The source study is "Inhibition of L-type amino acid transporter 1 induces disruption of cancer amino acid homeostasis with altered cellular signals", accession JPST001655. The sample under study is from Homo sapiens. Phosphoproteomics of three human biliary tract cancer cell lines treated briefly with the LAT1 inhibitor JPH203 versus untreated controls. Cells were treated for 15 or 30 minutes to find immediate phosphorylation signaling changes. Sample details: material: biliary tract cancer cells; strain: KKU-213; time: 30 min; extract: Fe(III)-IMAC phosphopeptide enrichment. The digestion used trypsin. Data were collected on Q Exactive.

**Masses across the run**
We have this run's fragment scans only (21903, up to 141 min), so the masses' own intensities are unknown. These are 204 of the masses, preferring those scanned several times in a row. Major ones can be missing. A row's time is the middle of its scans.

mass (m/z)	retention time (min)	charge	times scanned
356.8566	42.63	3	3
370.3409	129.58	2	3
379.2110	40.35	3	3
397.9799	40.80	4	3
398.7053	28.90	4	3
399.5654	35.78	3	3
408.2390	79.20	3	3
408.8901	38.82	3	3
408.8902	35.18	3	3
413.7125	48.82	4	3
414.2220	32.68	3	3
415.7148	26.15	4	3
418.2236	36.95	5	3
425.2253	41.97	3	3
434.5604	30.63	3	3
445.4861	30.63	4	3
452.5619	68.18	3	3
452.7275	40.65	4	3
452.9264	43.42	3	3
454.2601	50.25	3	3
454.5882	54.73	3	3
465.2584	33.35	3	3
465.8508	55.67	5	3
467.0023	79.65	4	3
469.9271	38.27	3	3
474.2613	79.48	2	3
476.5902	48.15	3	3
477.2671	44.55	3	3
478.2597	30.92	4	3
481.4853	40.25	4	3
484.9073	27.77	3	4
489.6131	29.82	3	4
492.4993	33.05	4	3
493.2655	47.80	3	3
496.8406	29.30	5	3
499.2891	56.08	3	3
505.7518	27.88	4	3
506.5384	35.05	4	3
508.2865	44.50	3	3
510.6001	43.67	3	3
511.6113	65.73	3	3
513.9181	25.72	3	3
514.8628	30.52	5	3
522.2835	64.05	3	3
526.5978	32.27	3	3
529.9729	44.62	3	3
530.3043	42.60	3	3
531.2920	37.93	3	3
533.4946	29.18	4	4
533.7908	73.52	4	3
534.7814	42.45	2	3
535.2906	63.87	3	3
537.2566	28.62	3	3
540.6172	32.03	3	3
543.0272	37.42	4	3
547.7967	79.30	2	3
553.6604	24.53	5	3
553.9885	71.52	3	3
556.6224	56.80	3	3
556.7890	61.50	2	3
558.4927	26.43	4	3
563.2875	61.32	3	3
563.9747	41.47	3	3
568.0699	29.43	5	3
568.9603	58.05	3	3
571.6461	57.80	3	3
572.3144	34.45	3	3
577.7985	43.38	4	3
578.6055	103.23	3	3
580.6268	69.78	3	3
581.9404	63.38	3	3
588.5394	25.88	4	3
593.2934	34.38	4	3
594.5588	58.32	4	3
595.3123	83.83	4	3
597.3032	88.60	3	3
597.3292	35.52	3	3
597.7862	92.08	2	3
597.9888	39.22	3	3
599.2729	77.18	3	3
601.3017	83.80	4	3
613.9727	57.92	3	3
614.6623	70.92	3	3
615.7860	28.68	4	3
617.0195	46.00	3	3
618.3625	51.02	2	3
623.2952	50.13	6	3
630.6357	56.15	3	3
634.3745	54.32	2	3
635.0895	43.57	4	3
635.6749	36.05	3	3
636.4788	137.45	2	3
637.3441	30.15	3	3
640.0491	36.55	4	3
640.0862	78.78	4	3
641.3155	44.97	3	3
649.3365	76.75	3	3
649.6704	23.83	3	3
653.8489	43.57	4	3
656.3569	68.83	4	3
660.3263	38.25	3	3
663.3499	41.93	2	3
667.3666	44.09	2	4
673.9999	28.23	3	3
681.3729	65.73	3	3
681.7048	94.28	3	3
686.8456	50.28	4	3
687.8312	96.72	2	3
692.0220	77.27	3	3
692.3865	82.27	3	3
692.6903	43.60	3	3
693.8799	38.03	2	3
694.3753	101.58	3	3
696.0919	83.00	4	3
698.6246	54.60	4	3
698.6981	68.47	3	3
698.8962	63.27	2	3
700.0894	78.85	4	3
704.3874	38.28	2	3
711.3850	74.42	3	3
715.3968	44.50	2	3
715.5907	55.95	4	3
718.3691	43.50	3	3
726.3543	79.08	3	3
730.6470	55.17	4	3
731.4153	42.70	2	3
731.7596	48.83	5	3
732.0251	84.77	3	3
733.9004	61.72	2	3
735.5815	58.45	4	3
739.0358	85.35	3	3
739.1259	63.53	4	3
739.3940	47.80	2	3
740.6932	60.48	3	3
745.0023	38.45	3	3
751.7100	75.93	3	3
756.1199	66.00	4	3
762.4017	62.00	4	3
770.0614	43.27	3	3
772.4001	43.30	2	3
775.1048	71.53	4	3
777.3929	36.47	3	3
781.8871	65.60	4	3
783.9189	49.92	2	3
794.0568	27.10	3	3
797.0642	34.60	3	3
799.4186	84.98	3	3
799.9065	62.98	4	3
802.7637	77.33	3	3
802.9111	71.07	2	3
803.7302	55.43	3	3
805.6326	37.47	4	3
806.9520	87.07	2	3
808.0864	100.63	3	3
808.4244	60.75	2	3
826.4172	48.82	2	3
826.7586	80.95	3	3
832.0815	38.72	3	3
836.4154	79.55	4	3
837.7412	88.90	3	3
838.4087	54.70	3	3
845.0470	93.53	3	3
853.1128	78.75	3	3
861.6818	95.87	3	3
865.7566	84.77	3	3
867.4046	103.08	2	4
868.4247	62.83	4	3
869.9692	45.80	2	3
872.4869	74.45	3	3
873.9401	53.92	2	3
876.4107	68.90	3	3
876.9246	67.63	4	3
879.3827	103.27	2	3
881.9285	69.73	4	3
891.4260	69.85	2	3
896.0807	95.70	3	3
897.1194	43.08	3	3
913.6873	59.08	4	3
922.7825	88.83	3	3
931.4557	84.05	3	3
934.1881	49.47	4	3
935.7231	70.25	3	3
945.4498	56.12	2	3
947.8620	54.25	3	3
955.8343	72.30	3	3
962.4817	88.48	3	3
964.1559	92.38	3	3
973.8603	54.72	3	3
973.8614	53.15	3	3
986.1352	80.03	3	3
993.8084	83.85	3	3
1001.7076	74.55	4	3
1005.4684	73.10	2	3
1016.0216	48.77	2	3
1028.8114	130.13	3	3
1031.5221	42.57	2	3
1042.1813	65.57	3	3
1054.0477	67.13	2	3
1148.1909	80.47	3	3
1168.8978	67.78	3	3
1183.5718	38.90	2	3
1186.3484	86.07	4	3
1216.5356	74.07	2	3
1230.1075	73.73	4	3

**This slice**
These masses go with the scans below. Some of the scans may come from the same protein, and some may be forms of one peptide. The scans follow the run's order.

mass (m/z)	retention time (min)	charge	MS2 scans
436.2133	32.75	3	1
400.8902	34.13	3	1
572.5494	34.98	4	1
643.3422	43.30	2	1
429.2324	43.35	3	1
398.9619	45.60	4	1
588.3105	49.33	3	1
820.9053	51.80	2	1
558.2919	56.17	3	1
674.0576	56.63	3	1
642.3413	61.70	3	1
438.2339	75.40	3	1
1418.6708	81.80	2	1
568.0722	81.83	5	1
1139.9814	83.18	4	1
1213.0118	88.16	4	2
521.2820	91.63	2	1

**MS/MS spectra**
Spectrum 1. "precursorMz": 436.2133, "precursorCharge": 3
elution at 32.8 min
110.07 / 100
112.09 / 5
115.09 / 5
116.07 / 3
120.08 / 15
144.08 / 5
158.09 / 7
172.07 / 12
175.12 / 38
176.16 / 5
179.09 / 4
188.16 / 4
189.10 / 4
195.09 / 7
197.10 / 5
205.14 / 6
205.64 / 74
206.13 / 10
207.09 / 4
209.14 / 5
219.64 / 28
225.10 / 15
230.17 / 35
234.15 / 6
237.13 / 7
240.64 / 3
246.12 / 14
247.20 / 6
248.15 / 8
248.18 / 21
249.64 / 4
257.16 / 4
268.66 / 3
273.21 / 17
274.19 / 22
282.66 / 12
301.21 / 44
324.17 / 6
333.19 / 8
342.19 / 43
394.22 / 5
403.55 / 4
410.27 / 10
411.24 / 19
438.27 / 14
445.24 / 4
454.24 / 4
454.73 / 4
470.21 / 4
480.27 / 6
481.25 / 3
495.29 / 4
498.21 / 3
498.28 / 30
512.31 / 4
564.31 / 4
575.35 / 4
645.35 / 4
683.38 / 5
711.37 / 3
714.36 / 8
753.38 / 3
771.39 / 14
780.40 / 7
Proposed peptide: [TMT6plex]-AHGS[Phospho]FSHVR
Match confidence: confident
Marked peaks: {"175.12": "y1+", "274.19": "y2+", "411.24": "y3+", "206.13": "y3++", "498.28": "y4+", "249.64": "y4++", "645.35": "y5+", "301.21": "b1+", "438.27": "b2+", "219.64": "b2++", "495.29": "b3+", "248.15": "b3++", "158.09": "y1-NH3+", "257.16": "y2-NH3+", "394.22": "y3-NH3+", "480.27": "y4-H2O+", "481.25": "y4-NH3+", "240.64": "y4-H2O++", "714.36": "y6-H3PO4+", "771.39": "y7-H3PO4+", "454.73": "y8-H3PO4++", "564.31": "b4-H3PO4+", "282.66": "b4-H3PO4++", "711.37": "b5-H3PO4+", "273.21": "a1+", "410.27": "a2+", "403.55": "precursor-H3PO4+++", "195.09": "HG internal", "197.10": "SH-CO internal", "207.09": "SH-H2O internal", "209.14": "HV-CO internal", "225.10": "SH internal", "237.13": "HV internal", "324.17": "SHV internal", "110.07": "immonium H", "112.09": "immonium R-NH3", "120.08": "immonium F", "230.17": "intact tag"}

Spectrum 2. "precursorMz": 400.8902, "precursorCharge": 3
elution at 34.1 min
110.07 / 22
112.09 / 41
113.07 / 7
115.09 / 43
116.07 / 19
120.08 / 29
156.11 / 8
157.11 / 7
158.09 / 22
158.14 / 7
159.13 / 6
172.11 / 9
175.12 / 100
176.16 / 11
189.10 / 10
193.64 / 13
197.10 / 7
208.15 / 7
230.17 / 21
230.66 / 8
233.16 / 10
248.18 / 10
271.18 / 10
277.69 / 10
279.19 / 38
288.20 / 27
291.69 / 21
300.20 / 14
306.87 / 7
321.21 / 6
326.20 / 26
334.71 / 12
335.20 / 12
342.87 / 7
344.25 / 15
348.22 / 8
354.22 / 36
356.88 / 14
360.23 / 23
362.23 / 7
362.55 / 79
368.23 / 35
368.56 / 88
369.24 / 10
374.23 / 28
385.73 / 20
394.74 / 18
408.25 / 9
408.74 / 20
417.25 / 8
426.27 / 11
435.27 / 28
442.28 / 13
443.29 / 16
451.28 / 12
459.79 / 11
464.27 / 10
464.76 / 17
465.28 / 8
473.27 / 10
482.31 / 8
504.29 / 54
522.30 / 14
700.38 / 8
Proposed peptide: not identified

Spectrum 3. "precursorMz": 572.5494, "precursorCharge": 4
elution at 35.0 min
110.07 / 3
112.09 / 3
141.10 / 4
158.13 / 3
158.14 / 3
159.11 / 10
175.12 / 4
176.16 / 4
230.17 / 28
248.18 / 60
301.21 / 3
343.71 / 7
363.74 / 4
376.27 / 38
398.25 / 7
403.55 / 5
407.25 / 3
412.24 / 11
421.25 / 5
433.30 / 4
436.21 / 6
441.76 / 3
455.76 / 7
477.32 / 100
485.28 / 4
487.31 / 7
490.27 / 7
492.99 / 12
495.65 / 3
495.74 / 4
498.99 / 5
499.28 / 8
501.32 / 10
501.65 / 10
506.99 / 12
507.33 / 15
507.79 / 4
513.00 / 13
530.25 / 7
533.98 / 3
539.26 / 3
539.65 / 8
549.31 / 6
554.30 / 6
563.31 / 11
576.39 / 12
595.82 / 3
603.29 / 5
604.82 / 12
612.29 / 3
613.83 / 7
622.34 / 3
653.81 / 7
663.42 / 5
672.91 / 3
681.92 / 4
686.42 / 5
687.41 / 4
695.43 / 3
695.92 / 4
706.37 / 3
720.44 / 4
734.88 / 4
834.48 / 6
Proposed peptide: unassigned

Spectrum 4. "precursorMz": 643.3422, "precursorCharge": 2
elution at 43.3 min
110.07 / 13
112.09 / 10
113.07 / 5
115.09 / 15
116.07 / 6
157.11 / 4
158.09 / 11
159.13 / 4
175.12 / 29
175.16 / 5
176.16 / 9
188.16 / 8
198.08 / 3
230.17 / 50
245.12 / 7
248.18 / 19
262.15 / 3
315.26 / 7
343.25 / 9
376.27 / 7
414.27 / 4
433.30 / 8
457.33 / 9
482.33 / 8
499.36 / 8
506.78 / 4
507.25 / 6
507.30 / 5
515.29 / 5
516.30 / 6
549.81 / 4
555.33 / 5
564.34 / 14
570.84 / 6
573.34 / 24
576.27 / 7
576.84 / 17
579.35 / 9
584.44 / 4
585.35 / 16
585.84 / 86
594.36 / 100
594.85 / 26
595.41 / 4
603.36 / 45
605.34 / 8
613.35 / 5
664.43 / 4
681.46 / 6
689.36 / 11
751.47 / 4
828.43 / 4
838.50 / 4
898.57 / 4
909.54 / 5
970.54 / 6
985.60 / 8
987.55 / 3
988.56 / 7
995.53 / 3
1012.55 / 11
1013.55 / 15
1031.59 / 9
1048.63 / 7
Proposed peptide: [TMT6plex]-IRLS[Phospho]SSASR
Match confidence: confident
Marked peaks: {"175.12": "y1+", "262.15": "y2+", "507.25": "y5+", "343.25": "b1+", "499.36": "b2+", "157.11": "y1-H2O+", "158.09": "y1-NH3+", "245.12": "y2-NH3+", "576.27": "y6-H3PO4+", "689.36": "y7-H3PO4+", "482.33": "b2-NH3+", "595.41": "b3-NH3+", "681.46": "b4-H3PO4+", "507.30": "b8-H3PO4++", "315.26": "a1+", "584.44": "a3+", "594.36": "precursor-H3PO4++", "112.09": "immonium R-NH3", "230.17": "intact tag"}

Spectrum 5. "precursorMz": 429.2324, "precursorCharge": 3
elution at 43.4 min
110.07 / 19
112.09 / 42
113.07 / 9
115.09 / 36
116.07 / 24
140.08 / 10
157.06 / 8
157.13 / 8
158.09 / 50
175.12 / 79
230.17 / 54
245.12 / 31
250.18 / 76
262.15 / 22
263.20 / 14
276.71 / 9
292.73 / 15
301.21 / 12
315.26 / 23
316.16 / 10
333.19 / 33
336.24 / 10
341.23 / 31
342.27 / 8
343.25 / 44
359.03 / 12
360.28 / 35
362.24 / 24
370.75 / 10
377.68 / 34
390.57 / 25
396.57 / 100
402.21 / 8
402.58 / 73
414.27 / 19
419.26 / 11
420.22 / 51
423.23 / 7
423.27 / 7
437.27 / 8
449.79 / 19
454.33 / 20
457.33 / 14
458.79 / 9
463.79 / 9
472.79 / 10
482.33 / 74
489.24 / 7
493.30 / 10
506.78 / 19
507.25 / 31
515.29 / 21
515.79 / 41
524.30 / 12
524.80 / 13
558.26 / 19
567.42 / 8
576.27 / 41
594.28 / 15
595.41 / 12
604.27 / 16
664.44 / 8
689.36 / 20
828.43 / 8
Same neutral mass as scan 4, at another charge and at about the same time. The peaks in common include scan 4's b1+, y1+, y2+ and y5+.
Proposed peptide: [TMT6plex]-IRLS[Phospho]SSASR
Match confidence: confident
Marked peaks: {"175.12": "y1+", "262.15": "y2+", "333.19": "y3+", "420.22": "y4+", "507.25": "y5+", "343.25": "b1+", "250.18": "b2++", "158.09": "y1-NH3+", "245.12": "y2-NH3+", "316.16": "y3-NH3+", "402.21": "y4-H2O+", "489.24": "y5-H2O+", "576.27": "y6-H3PO4+", "689.36": "y7-H3PO4+", "482.33": "b2-NH3+", "595.41": "b3-NH3+", "341.23": "b4-H3PO4++", "463.79": "b7-H3PO4++", "315.26": "a1+", "396.57": "precursor-H3PO4+++", "423.23": "precursor-H2O+++", "112.09": "immonium R-NH3", "230.17": "intact tag"}

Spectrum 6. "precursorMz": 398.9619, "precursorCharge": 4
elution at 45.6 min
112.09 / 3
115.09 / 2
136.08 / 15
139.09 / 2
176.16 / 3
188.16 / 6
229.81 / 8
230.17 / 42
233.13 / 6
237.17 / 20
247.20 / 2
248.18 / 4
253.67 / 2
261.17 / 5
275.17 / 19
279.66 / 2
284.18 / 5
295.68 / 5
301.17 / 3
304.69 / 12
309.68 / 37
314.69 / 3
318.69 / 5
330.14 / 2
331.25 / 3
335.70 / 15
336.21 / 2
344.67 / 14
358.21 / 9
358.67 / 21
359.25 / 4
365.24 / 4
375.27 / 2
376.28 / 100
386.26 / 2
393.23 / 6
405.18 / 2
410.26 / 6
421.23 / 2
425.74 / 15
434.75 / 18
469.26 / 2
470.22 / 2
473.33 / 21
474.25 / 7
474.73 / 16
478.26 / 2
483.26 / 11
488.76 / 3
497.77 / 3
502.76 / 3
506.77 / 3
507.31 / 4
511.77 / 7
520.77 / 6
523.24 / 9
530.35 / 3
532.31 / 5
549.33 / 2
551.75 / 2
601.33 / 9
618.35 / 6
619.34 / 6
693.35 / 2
Proposed peptide: [TMT6plex]-YRS[Phospho]PYSGPK[TMT6plex]
Match confidence: confident
Marked peaks: {"376.28": "y1+", "473.33": "y2+", "237.17": "y2++", "530.35": "y3+", "393.23": "b1+", "549.33": "b2+", "275.17": "b2++", "358.67": "b3++", "359.25": "y1-NH3+", "532.31": "b2-NH3+", "618.35": "b3-H3PO4+", "309.68": "b3-H3PO4++", "358.21": "b4-H3PO4++", "483.26": "b6-H3PO4++", "523.24": "b6-H2O++", "511.77": "b7-H3PO4++", "551.75": "b7-H2O++", "365.24": "a1+", "405.18": "PYSG internal", "112.09": "immonium R-NH3", "136.08": "immonium Y", "230.17": "intact tag"}

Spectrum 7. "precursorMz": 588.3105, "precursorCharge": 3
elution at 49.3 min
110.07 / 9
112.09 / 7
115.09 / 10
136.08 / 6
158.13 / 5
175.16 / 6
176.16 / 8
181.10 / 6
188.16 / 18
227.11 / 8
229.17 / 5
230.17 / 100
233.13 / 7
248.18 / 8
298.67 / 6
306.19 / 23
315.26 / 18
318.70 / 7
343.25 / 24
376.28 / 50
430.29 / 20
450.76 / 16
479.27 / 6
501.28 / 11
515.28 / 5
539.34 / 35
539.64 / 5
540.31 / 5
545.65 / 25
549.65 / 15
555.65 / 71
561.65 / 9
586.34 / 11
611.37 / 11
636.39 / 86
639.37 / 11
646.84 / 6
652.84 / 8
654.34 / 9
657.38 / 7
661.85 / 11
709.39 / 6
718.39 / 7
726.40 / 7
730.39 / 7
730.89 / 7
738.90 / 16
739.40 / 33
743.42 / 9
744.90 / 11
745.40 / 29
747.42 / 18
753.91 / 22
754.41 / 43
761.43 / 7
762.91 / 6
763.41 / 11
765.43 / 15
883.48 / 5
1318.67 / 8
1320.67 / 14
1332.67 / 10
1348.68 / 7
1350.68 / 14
Proposed peptide: [TMT6plex]-LSSS[Phospho]ASREPYK[TMT6plex]
Match confidence: possible
Close rivals: [TMT6plex]-LSS[Phospho]SASREPYK[TMT6plex] (unlikely)
Localization is not certain.
Marked peaks, taking the likeliest candidate: {"376.28": "y1+", "539.34": "y2+", "636.39": "y3+", "318.70": "y3++", "765.43": "y4+", "540.31": "y7++", "343.25": "b1+", "430.29": "b2+", "747.42": "y4-H2O+", "661.85": "y10-H3PO4++", "586.34": "b4-H3PO4+", "657.38": "b5-H3PO4+", "450.76": "b7-H3PO4++", "515.28": "b8-H3PO4++", "315.26": "a1+", "555.65": "precursor-H3PO4+++", "112.09": "immonium R-NH3", "136.08": "immonium Y", "230.17": "intact tag"}

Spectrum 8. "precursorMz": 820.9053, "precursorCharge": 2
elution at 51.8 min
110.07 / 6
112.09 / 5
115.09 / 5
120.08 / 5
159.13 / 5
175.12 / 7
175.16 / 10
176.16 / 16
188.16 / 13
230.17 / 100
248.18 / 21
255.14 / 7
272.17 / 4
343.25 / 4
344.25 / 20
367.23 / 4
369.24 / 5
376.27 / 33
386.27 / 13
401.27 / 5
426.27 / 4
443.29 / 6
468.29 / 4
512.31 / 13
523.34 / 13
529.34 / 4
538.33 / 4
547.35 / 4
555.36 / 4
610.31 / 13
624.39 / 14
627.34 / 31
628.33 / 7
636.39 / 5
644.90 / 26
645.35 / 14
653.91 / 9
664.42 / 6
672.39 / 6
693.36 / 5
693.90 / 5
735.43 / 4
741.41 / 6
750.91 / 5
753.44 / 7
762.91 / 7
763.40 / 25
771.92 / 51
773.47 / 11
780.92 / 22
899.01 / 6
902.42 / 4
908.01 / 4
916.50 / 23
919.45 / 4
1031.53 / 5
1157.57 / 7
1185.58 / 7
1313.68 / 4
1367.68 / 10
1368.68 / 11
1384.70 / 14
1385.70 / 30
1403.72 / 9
Proposed peptide: [TMT6plex]-RGS[Phospho]DYETFK[TMT6plex]
Match confidence: confident
Marked peaks: {"376.27": "y1+", "523.34": "y2+", "624.39": "y3+", "753.44": "y4+", "916.50": "y5+", "1031.53": "y6+", "386.27": "b1+", "443.29": "b2+", "735.43": "y4-H2O+", "1157.57": "y8-H3PO4+", "426.27": "b2-NH3+", "512.31": "b3-H3PO4+", "627.34": "b4-H3PO4+", "919.45": "b6-H3PO4+", "771.92": "precursor-H3PO4++", "112.09": "immonium R-NH3", "120.08": "immonium F", "230.17": "intact tag"}

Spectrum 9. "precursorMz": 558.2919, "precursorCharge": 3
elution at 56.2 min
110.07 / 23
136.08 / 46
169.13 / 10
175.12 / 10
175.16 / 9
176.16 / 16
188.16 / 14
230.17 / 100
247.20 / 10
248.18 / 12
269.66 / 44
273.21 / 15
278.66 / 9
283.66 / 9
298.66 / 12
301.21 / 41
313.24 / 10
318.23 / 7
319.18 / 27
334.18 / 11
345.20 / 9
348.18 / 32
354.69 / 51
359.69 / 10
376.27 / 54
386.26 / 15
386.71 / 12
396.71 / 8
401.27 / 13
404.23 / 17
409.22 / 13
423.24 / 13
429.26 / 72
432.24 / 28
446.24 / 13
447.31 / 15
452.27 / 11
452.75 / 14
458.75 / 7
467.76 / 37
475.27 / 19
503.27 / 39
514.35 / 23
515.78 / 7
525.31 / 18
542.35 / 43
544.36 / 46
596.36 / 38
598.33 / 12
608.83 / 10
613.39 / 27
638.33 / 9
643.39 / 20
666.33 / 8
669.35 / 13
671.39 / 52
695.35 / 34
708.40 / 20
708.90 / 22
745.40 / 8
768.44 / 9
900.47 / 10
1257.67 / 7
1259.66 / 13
Proposed peptide: [TMT6plex]-VHFHPDS[Phospho]PAK[TMT6plex]
Match confidence: unlikely
Close rivals: [TMT6plex]-SNSTETLS[Phospho]PAK[TMT6plex] (unlikely); [TMT6plex]-SNS[Phospho]TETLSPAK[TMT6plex] (unlikely); [TMT6plex]-SNSTET[Phospho]LSPAK[TMT6plex] (unlikely)
Marked peaks, taking the likeliest candidate: {"376.27": "y1+", "447.31": "y2+", "544.36": "y3+", "613.39": "y4-H3PO4+", "110.07": "immonium H", "230.17": "intact tag"}

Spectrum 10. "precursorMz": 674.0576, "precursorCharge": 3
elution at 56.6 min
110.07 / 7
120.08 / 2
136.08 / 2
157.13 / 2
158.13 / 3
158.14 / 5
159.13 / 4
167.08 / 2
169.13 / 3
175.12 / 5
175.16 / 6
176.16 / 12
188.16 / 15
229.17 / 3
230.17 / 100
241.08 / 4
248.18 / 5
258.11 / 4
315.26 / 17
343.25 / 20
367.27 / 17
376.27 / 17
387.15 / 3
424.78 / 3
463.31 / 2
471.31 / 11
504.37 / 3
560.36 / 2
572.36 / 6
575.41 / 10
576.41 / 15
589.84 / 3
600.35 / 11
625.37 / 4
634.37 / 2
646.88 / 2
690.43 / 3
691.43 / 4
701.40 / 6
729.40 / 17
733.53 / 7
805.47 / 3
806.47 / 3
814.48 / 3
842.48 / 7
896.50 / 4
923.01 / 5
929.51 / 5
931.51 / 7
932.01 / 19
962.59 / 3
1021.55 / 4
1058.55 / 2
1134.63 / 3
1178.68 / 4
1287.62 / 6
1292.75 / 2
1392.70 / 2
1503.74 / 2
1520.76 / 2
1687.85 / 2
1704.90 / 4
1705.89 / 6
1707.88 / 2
Proposed peptide: [TMT6plex]-LQEELSENDK[TMT6plex]K[TMT6plex]
Match confidence: confident
Marked peaks: {"376.27": "y1+", "733.53": "y2+", "367.27": "y2++", "424.78": "y3++", "962.59": "y4+", "1178.68": "y6+", "589.84": "y6++", "343.25": "b1+", "471.31": "b2+", "600.35": "b3+", "729.40": "b4+", "842.48": "b5+", "929.51": "b6+", "1058.55": "b7+", "1287.62": "b9+", "315.26": "a1+", "572.36": "a3+", "701.40": "a4+", "814.48": "a5+", "387.15": "QEE internal", "230.17": "intact tag"}

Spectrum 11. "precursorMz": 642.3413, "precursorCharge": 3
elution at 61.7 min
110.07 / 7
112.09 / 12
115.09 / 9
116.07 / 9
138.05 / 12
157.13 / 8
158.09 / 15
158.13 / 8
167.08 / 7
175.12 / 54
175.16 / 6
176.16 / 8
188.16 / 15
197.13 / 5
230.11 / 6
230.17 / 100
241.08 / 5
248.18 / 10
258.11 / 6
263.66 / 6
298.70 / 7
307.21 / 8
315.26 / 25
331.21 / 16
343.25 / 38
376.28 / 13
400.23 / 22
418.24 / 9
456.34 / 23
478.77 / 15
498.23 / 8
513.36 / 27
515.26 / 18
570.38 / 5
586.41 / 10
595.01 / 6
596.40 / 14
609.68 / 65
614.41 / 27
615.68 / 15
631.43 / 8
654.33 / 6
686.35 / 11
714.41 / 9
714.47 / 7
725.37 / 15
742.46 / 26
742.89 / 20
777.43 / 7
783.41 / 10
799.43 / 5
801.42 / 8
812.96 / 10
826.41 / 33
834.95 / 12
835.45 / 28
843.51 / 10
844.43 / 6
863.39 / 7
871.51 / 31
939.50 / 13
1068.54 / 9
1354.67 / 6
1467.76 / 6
Proposed peptide: [TMT6plex]-ILGTQEITARDS[Phospho]GVR
Match confidence: probable
Close rivals: [TMT6plex]-ILGTQEIT[Phospho]ARDSGVR (unlikely)
Localization is not certain.
Marked peaks, taking the likeliest candidate: {"175.12": "y1+", "331.21": "y3+", "343.25": "b1+", "456.34": "b2+", "513.36": "b3+", "614.41": "b4+", "742.46": "b5+", "871.51": "b6+", "714.41": "b11++", "826.41": "b13++", "158.09": "y1-NH3+", "400.23": "y4-H3PO4+", "515.26": "y5-H3PO4+", "478.77": "y9-H3PO4++", "686.35": "y13-H3PO4++", "742.89": "y14-H3PO4++", "596.40": "b4-H2O+", "777.43": "b13-H3PO4++", "315.26": "a1+", "586.41": "a4+", "714.47": "a5+", "843.51": "a6+", "609.68": "precursor-H3PO4+++", "230.11": "TQ internal", "258.11": "QE internal", "112.09": "immonium R-NH3", "230.17": "intact tag"}

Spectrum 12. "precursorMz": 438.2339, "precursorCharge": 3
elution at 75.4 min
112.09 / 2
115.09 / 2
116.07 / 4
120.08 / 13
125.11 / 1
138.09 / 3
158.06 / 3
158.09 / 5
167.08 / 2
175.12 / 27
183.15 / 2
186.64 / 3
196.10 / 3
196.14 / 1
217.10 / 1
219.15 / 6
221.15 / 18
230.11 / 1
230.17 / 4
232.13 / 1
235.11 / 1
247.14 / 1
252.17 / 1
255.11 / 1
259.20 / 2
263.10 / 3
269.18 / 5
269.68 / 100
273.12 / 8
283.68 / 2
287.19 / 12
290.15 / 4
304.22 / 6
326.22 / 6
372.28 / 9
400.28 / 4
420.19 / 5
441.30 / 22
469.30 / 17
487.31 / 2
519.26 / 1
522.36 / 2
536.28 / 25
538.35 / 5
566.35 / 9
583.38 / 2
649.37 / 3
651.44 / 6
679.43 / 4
Proposed peptide: [TMT6plex]-GIS[Phospho]PIVFDR
Match confidence: confident
Marked peaks: {"175.12": "y1+", "290.15": "y2+", "536.28": "y4+", "649.37": "y5+", "287.19": "b1+", "400.28": "b2+", "158.09": "y1-NH3+", "273.12": "y2-NH3+", "420.19": "y3-NH3+", "519.26": "y4-NH3+", "469.30": "b3-H3PO4+", "566.35": "b4-H3PO4+", "679.43": "b5-H3PO4+", "259.20": "a1+", "372.28": "a2+", "112.09": "immonium R-NH3", "120.08": "immonium F", "230.17": "intact tag"}

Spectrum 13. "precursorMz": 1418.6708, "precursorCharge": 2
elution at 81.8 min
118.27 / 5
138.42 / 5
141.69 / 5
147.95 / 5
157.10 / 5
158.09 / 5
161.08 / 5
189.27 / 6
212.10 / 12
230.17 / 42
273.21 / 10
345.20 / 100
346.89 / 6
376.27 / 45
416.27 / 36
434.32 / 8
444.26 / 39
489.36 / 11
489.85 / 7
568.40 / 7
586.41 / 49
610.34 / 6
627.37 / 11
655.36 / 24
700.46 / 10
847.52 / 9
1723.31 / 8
Proposed peptide: [TMT6plex]-DVPNPNQDDDDDEGFSFNPLK[TMT6plex]
Match confidence: probable
Marked peaks: {"376.27": "y1+", "489.36": "y2+", "586.41": "y3+", "700.46": "y4+", "847.52": "y5+", "345.20": "b1+", "444.26": "b2+", "655.36": "b4+", "568.40": "y3-H2O+", "416.27": "a2+", "627.37": "a4+", "212.10": "PN internal", "230.17": "intact tag"}

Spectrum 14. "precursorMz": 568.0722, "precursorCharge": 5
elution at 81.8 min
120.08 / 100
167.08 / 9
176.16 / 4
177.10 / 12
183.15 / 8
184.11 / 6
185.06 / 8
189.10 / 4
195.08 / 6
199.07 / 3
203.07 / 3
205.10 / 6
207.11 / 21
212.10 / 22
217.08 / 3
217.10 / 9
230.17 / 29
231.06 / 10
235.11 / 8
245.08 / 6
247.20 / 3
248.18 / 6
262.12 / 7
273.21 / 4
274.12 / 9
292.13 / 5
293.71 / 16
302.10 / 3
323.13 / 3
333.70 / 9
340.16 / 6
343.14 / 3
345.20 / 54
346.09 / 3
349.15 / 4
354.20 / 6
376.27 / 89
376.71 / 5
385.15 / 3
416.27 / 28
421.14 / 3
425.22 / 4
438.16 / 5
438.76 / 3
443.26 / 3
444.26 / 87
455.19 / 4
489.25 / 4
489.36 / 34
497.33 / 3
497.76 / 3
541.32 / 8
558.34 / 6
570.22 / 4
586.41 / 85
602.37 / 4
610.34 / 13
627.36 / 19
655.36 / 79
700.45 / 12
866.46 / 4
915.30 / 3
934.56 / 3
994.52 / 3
Same neutral mass as scan 13, at another charge and at about the same time. The peaks in common include scan 13's b1+, b2+, b4+, y1+, y2+, y3+ and y4+.
Proposed peptide: [TMT6plex]-DVPNPNQDDDDDEGFSFNPLK[TMT6plex]
Match confidence: confident
Marked peaks: {"376.27": "y1+", "489.36": "y2+", "586.41": "y3+", "293.71": "y3++", "700.45": "y4+", "934.56": "y6+", "345.20": "b1+", "444.26": "b2+", "541.32": "b3+", "655.36": "b4+", "866.46": "b6+", "994.52": "b7+", "416.27": "a2+", "627.36": "a4+", "177.10": "GF-CO internal", "184.11": "PN-CO internal", "203.07": "DD-CO internal", "205.10": "GF internal", "207.11": "FS-CO internal", "212.10": "PN internal", "217.08": "DE-CO internal", "217.10": "FS-H2O internal", "231.06": "DD internal", "235.11": "FS internal", "245.08": "DE internal", "262.12": "FN internal", "274.12": "GFS-H2O internal", "292.13": "GFS internal", "302.10": "DEG internal", "340.16": "PNQ internal", "346.09": "DDD internal", "349.15": "SFN internal", "455.19": "PNQD internal", "570.22": "PNQDD internal", "120.08": "immonium F", "230.17": "intact tag"}

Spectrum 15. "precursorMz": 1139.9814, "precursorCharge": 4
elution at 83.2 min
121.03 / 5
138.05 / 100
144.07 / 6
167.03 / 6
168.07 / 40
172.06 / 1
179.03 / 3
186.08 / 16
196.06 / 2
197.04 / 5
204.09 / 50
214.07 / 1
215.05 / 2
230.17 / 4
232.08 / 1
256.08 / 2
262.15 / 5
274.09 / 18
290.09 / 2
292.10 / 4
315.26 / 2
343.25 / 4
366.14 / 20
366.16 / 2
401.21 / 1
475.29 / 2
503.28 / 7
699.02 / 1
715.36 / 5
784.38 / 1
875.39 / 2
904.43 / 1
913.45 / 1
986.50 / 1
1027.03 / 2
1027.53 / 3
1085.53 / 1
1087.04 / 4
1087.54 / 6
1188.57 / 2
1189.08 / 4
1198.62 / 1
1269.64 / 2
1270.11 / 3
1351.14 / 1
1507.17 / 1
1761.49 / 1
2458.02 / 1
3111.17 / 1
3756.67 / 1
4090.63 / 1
Proposed peptide: [TMT6plex]-LC[Carbamidomethyl]PDC[Carbamidomethyl]PLLAPLNDSR plus an N-glycan near 2587 Da; its composition is open
Match confidence: probable
Marked peaks: {"262.15": "y2+", "343.25": "b1+", "503.28": "b2+", "715.36": "b4+", "875.39": "b5+", "1085.53": "b7+", "1198.62": "b8+", "1269.64": "b9+", "315.26": "a1+", "475.29": "a2+", "138.05": "ox HexNAc fragment", "144.07": "ox HexNAc fragment", "168.07": "ox HexNAc-2H2O", "186.08": "ox HexNAc-H2O", "204.09": "ox HexNAc", "274.09": "ox NeuAc-H2O", "292.10": "ox NeuAc", "366.14": "ox HexHexNAc", "1087.04": "Y1++", "1188.57": "Y2++", "230.17": "intact tag", "1087.54": "Y1++ isotope", "1189.08": "Y2++ isotope"}

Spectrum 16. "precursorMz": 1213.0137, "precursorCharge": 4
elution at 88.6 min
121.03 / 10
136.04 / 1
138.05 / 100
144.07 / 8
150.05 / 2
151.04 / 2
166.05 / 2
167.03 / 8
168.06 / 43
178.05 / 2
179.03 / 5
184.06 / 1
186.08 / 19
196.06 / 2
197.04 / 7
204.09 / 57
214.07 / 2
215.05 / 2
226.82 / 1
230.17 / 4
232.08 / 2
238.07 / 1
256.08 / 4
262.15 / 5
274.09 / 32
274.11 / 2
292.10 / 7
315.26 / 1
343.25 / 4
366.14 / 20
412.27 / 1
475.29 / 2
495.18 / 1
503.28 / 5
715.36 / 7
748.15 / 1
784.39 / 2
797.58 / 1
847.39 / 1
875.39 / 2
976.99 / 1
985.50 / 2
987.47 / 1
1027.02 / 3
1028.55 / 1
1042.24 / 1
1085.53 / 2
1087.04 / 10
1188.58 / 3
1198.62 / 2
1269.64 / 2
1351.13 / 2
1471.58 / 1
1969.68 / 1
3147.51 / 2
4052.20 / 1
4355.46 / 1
Proposed peptide: [TMT6plex]-LC[Carbamidomethyl]PDC[Carbamidomethyl]PLLAPLNDSR, glycosylated (about 2879 Da of glycan, composition uncertain)
Match confidence: probable
Marked peaks: {"262.15": "y2+", "343.25": "b1+", "503.28": "b2+", "715.36": "b4+", "875.39": "b5+", "1085.53": "b7+", "1198.62": "b8+", "1269.64": "b9+", "315.26": "a1+", "475.29": "a2+", "847.39": "a5+", "138.05": "ox HexNAc fragment", "144.07": "ox HexNAc fragment", "168.06": "ox HexNAc-2H2O", "186.08": "ox HexNAc-H2O", "204.09": "ox HexNAc", "274.09": "ox NeuAc-H2O", "292.10": "ox NeuAc", "366.14": "ox HexHexNAc", "985.50": "Y0++", "1087.04": "Y1++", "1188.58": "Y2++", "230.17": "intact tag"}

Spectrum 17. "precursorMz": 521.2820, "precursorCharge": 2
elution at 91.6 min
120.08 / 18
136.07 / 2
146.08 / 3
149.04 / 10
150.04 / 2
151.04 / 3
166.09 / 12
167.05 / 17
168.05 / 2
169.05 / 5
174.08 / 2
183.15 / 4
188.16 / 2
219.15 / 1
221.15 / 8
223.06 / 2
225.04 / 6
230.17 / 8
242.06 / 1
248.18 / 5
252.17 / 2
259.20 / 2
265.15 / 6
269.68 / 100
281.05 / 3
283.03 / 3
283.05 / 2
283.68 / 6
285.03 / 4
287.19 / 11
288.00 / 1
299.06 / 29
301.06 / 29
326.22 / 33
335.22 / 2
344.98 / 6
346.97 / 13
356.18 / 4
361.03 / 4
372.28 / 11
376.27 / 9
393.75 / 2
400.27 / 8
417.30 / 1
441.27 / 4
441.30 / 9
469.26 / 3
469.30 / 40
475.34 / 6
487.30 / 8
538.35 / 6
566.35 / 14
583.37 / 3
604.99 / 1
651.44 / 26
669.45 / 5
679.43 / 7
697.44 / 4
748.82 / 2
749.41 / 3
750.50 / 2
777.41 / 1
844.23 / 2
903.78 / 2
Relative to scan 12, the neutral mass is about 271.13 Da lighter. The peaks in common include scan 12's b1+ and b2+. Shifted by that mass: scan 12's y4+ to 265.15 (y2+ here).
Proposed peptide: [TMT6plex]-GIS[Phospho]PIVF
Match confidence: confident
Marked peaks: {"166.09": "y1+", "265.15": "y2+", "287.19": "b1+", "400.27": "b2+", "777.41": "b5+", "469.30": "b3-H3PO4+", "566.35": "b4-H3PO4+", "679.43": "b5-H3PO4+", "259.20": "a1+", "372.28": "a2+", "749.41": "a5+", "120.08": "immonium F", "230.17": "intact tag"}

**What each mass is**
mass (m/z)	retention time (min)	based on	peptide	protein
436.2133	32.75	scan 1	[TMT6plex]-AHGS[Phospho]FSHVR	EHBP1L1
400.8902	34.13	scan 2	unknown	-
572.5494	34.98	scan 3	unknown	-
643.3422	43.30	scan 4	[TMT6plex]-IRLS[Phospho]SSASR	YTHDC1
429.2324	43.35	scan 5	[TMT6plex]-IRLS[Phospho]SSASR	YTHDC1
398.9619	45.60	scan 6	[TMT6plex]-YRS[Phospho]PYSGPK[TMT6plex]	RBM39
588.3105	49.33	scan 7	[TMT6plex]-LSSS[Phospho]ASREPYK[TMT6plex] (site uncertain)	YTHDC1
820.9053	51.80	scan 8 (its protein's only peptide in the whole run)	[TMT6plex]-RGS[Phospho]DYETFK[TMT6plex]	RETSAT (rests on one peptide)
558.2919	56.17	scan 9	[TMT6plex]-VHFHPDS[Phospho]PAK[TMT6plex] (only a guess)	-
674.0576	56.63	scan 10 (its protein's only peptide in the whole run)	[TMT6plex]-LQEELSENDK[TMT6plex]K[TMT6plex]	SMC2 (rests on one peptide)
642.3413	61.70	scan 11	[TMT6plex]-ILGTQEITARDS[Phospho]GVR (site uncertain)	EHBP1L1
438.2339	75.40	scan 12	[TMT6plex]-GIS[Phospho]PIVFDR	YTHDC1
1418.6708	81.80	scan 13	[TMT6plex]-DVPNPNQDDDDDEGFSFNPLK[TMT6plex]	NCBP1
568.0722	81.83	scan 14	[TMT6plex]-DVPNPNQDDDDDEGFSFNPLK[TMT6plex]	NCBP1
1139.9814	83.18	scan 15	[TMT6plex]-LC[Carbamidomethyl]PDC[Carbamidomethyl]PLLAPLNDSR with an N-glycan of about 2587 Da, composition not settled	AHSG of Bos taurus, a contaminant
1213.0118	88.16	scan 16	[TMT6plex]-LC[Carbamidomethyl]PDC[Carbamidomethyl]PLLAPLNDSR carrying about 2879 Da of N-glycan of unsettled composition	AHSG of Bos taurus, a contaminant
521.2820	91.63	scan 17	[TMT6plex]-GIS[Phospho]PIVF	YTHDC1

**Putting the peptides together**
- Scans 1 and 11: 2 peptides of EH domain-binding protein 1-like protein 1 (EHBP1L1, Q8N3D4). These scans cover residues 723-737 and 1270-1278 of its 1523 residues.
- Scans 4, 5, 7, 12 and 17: 4 peptides of YTH domain-containing protein 1 (YTHDC1, Q96MU7). These scans cover residues 115-127 and 306-314 of its 727 residues.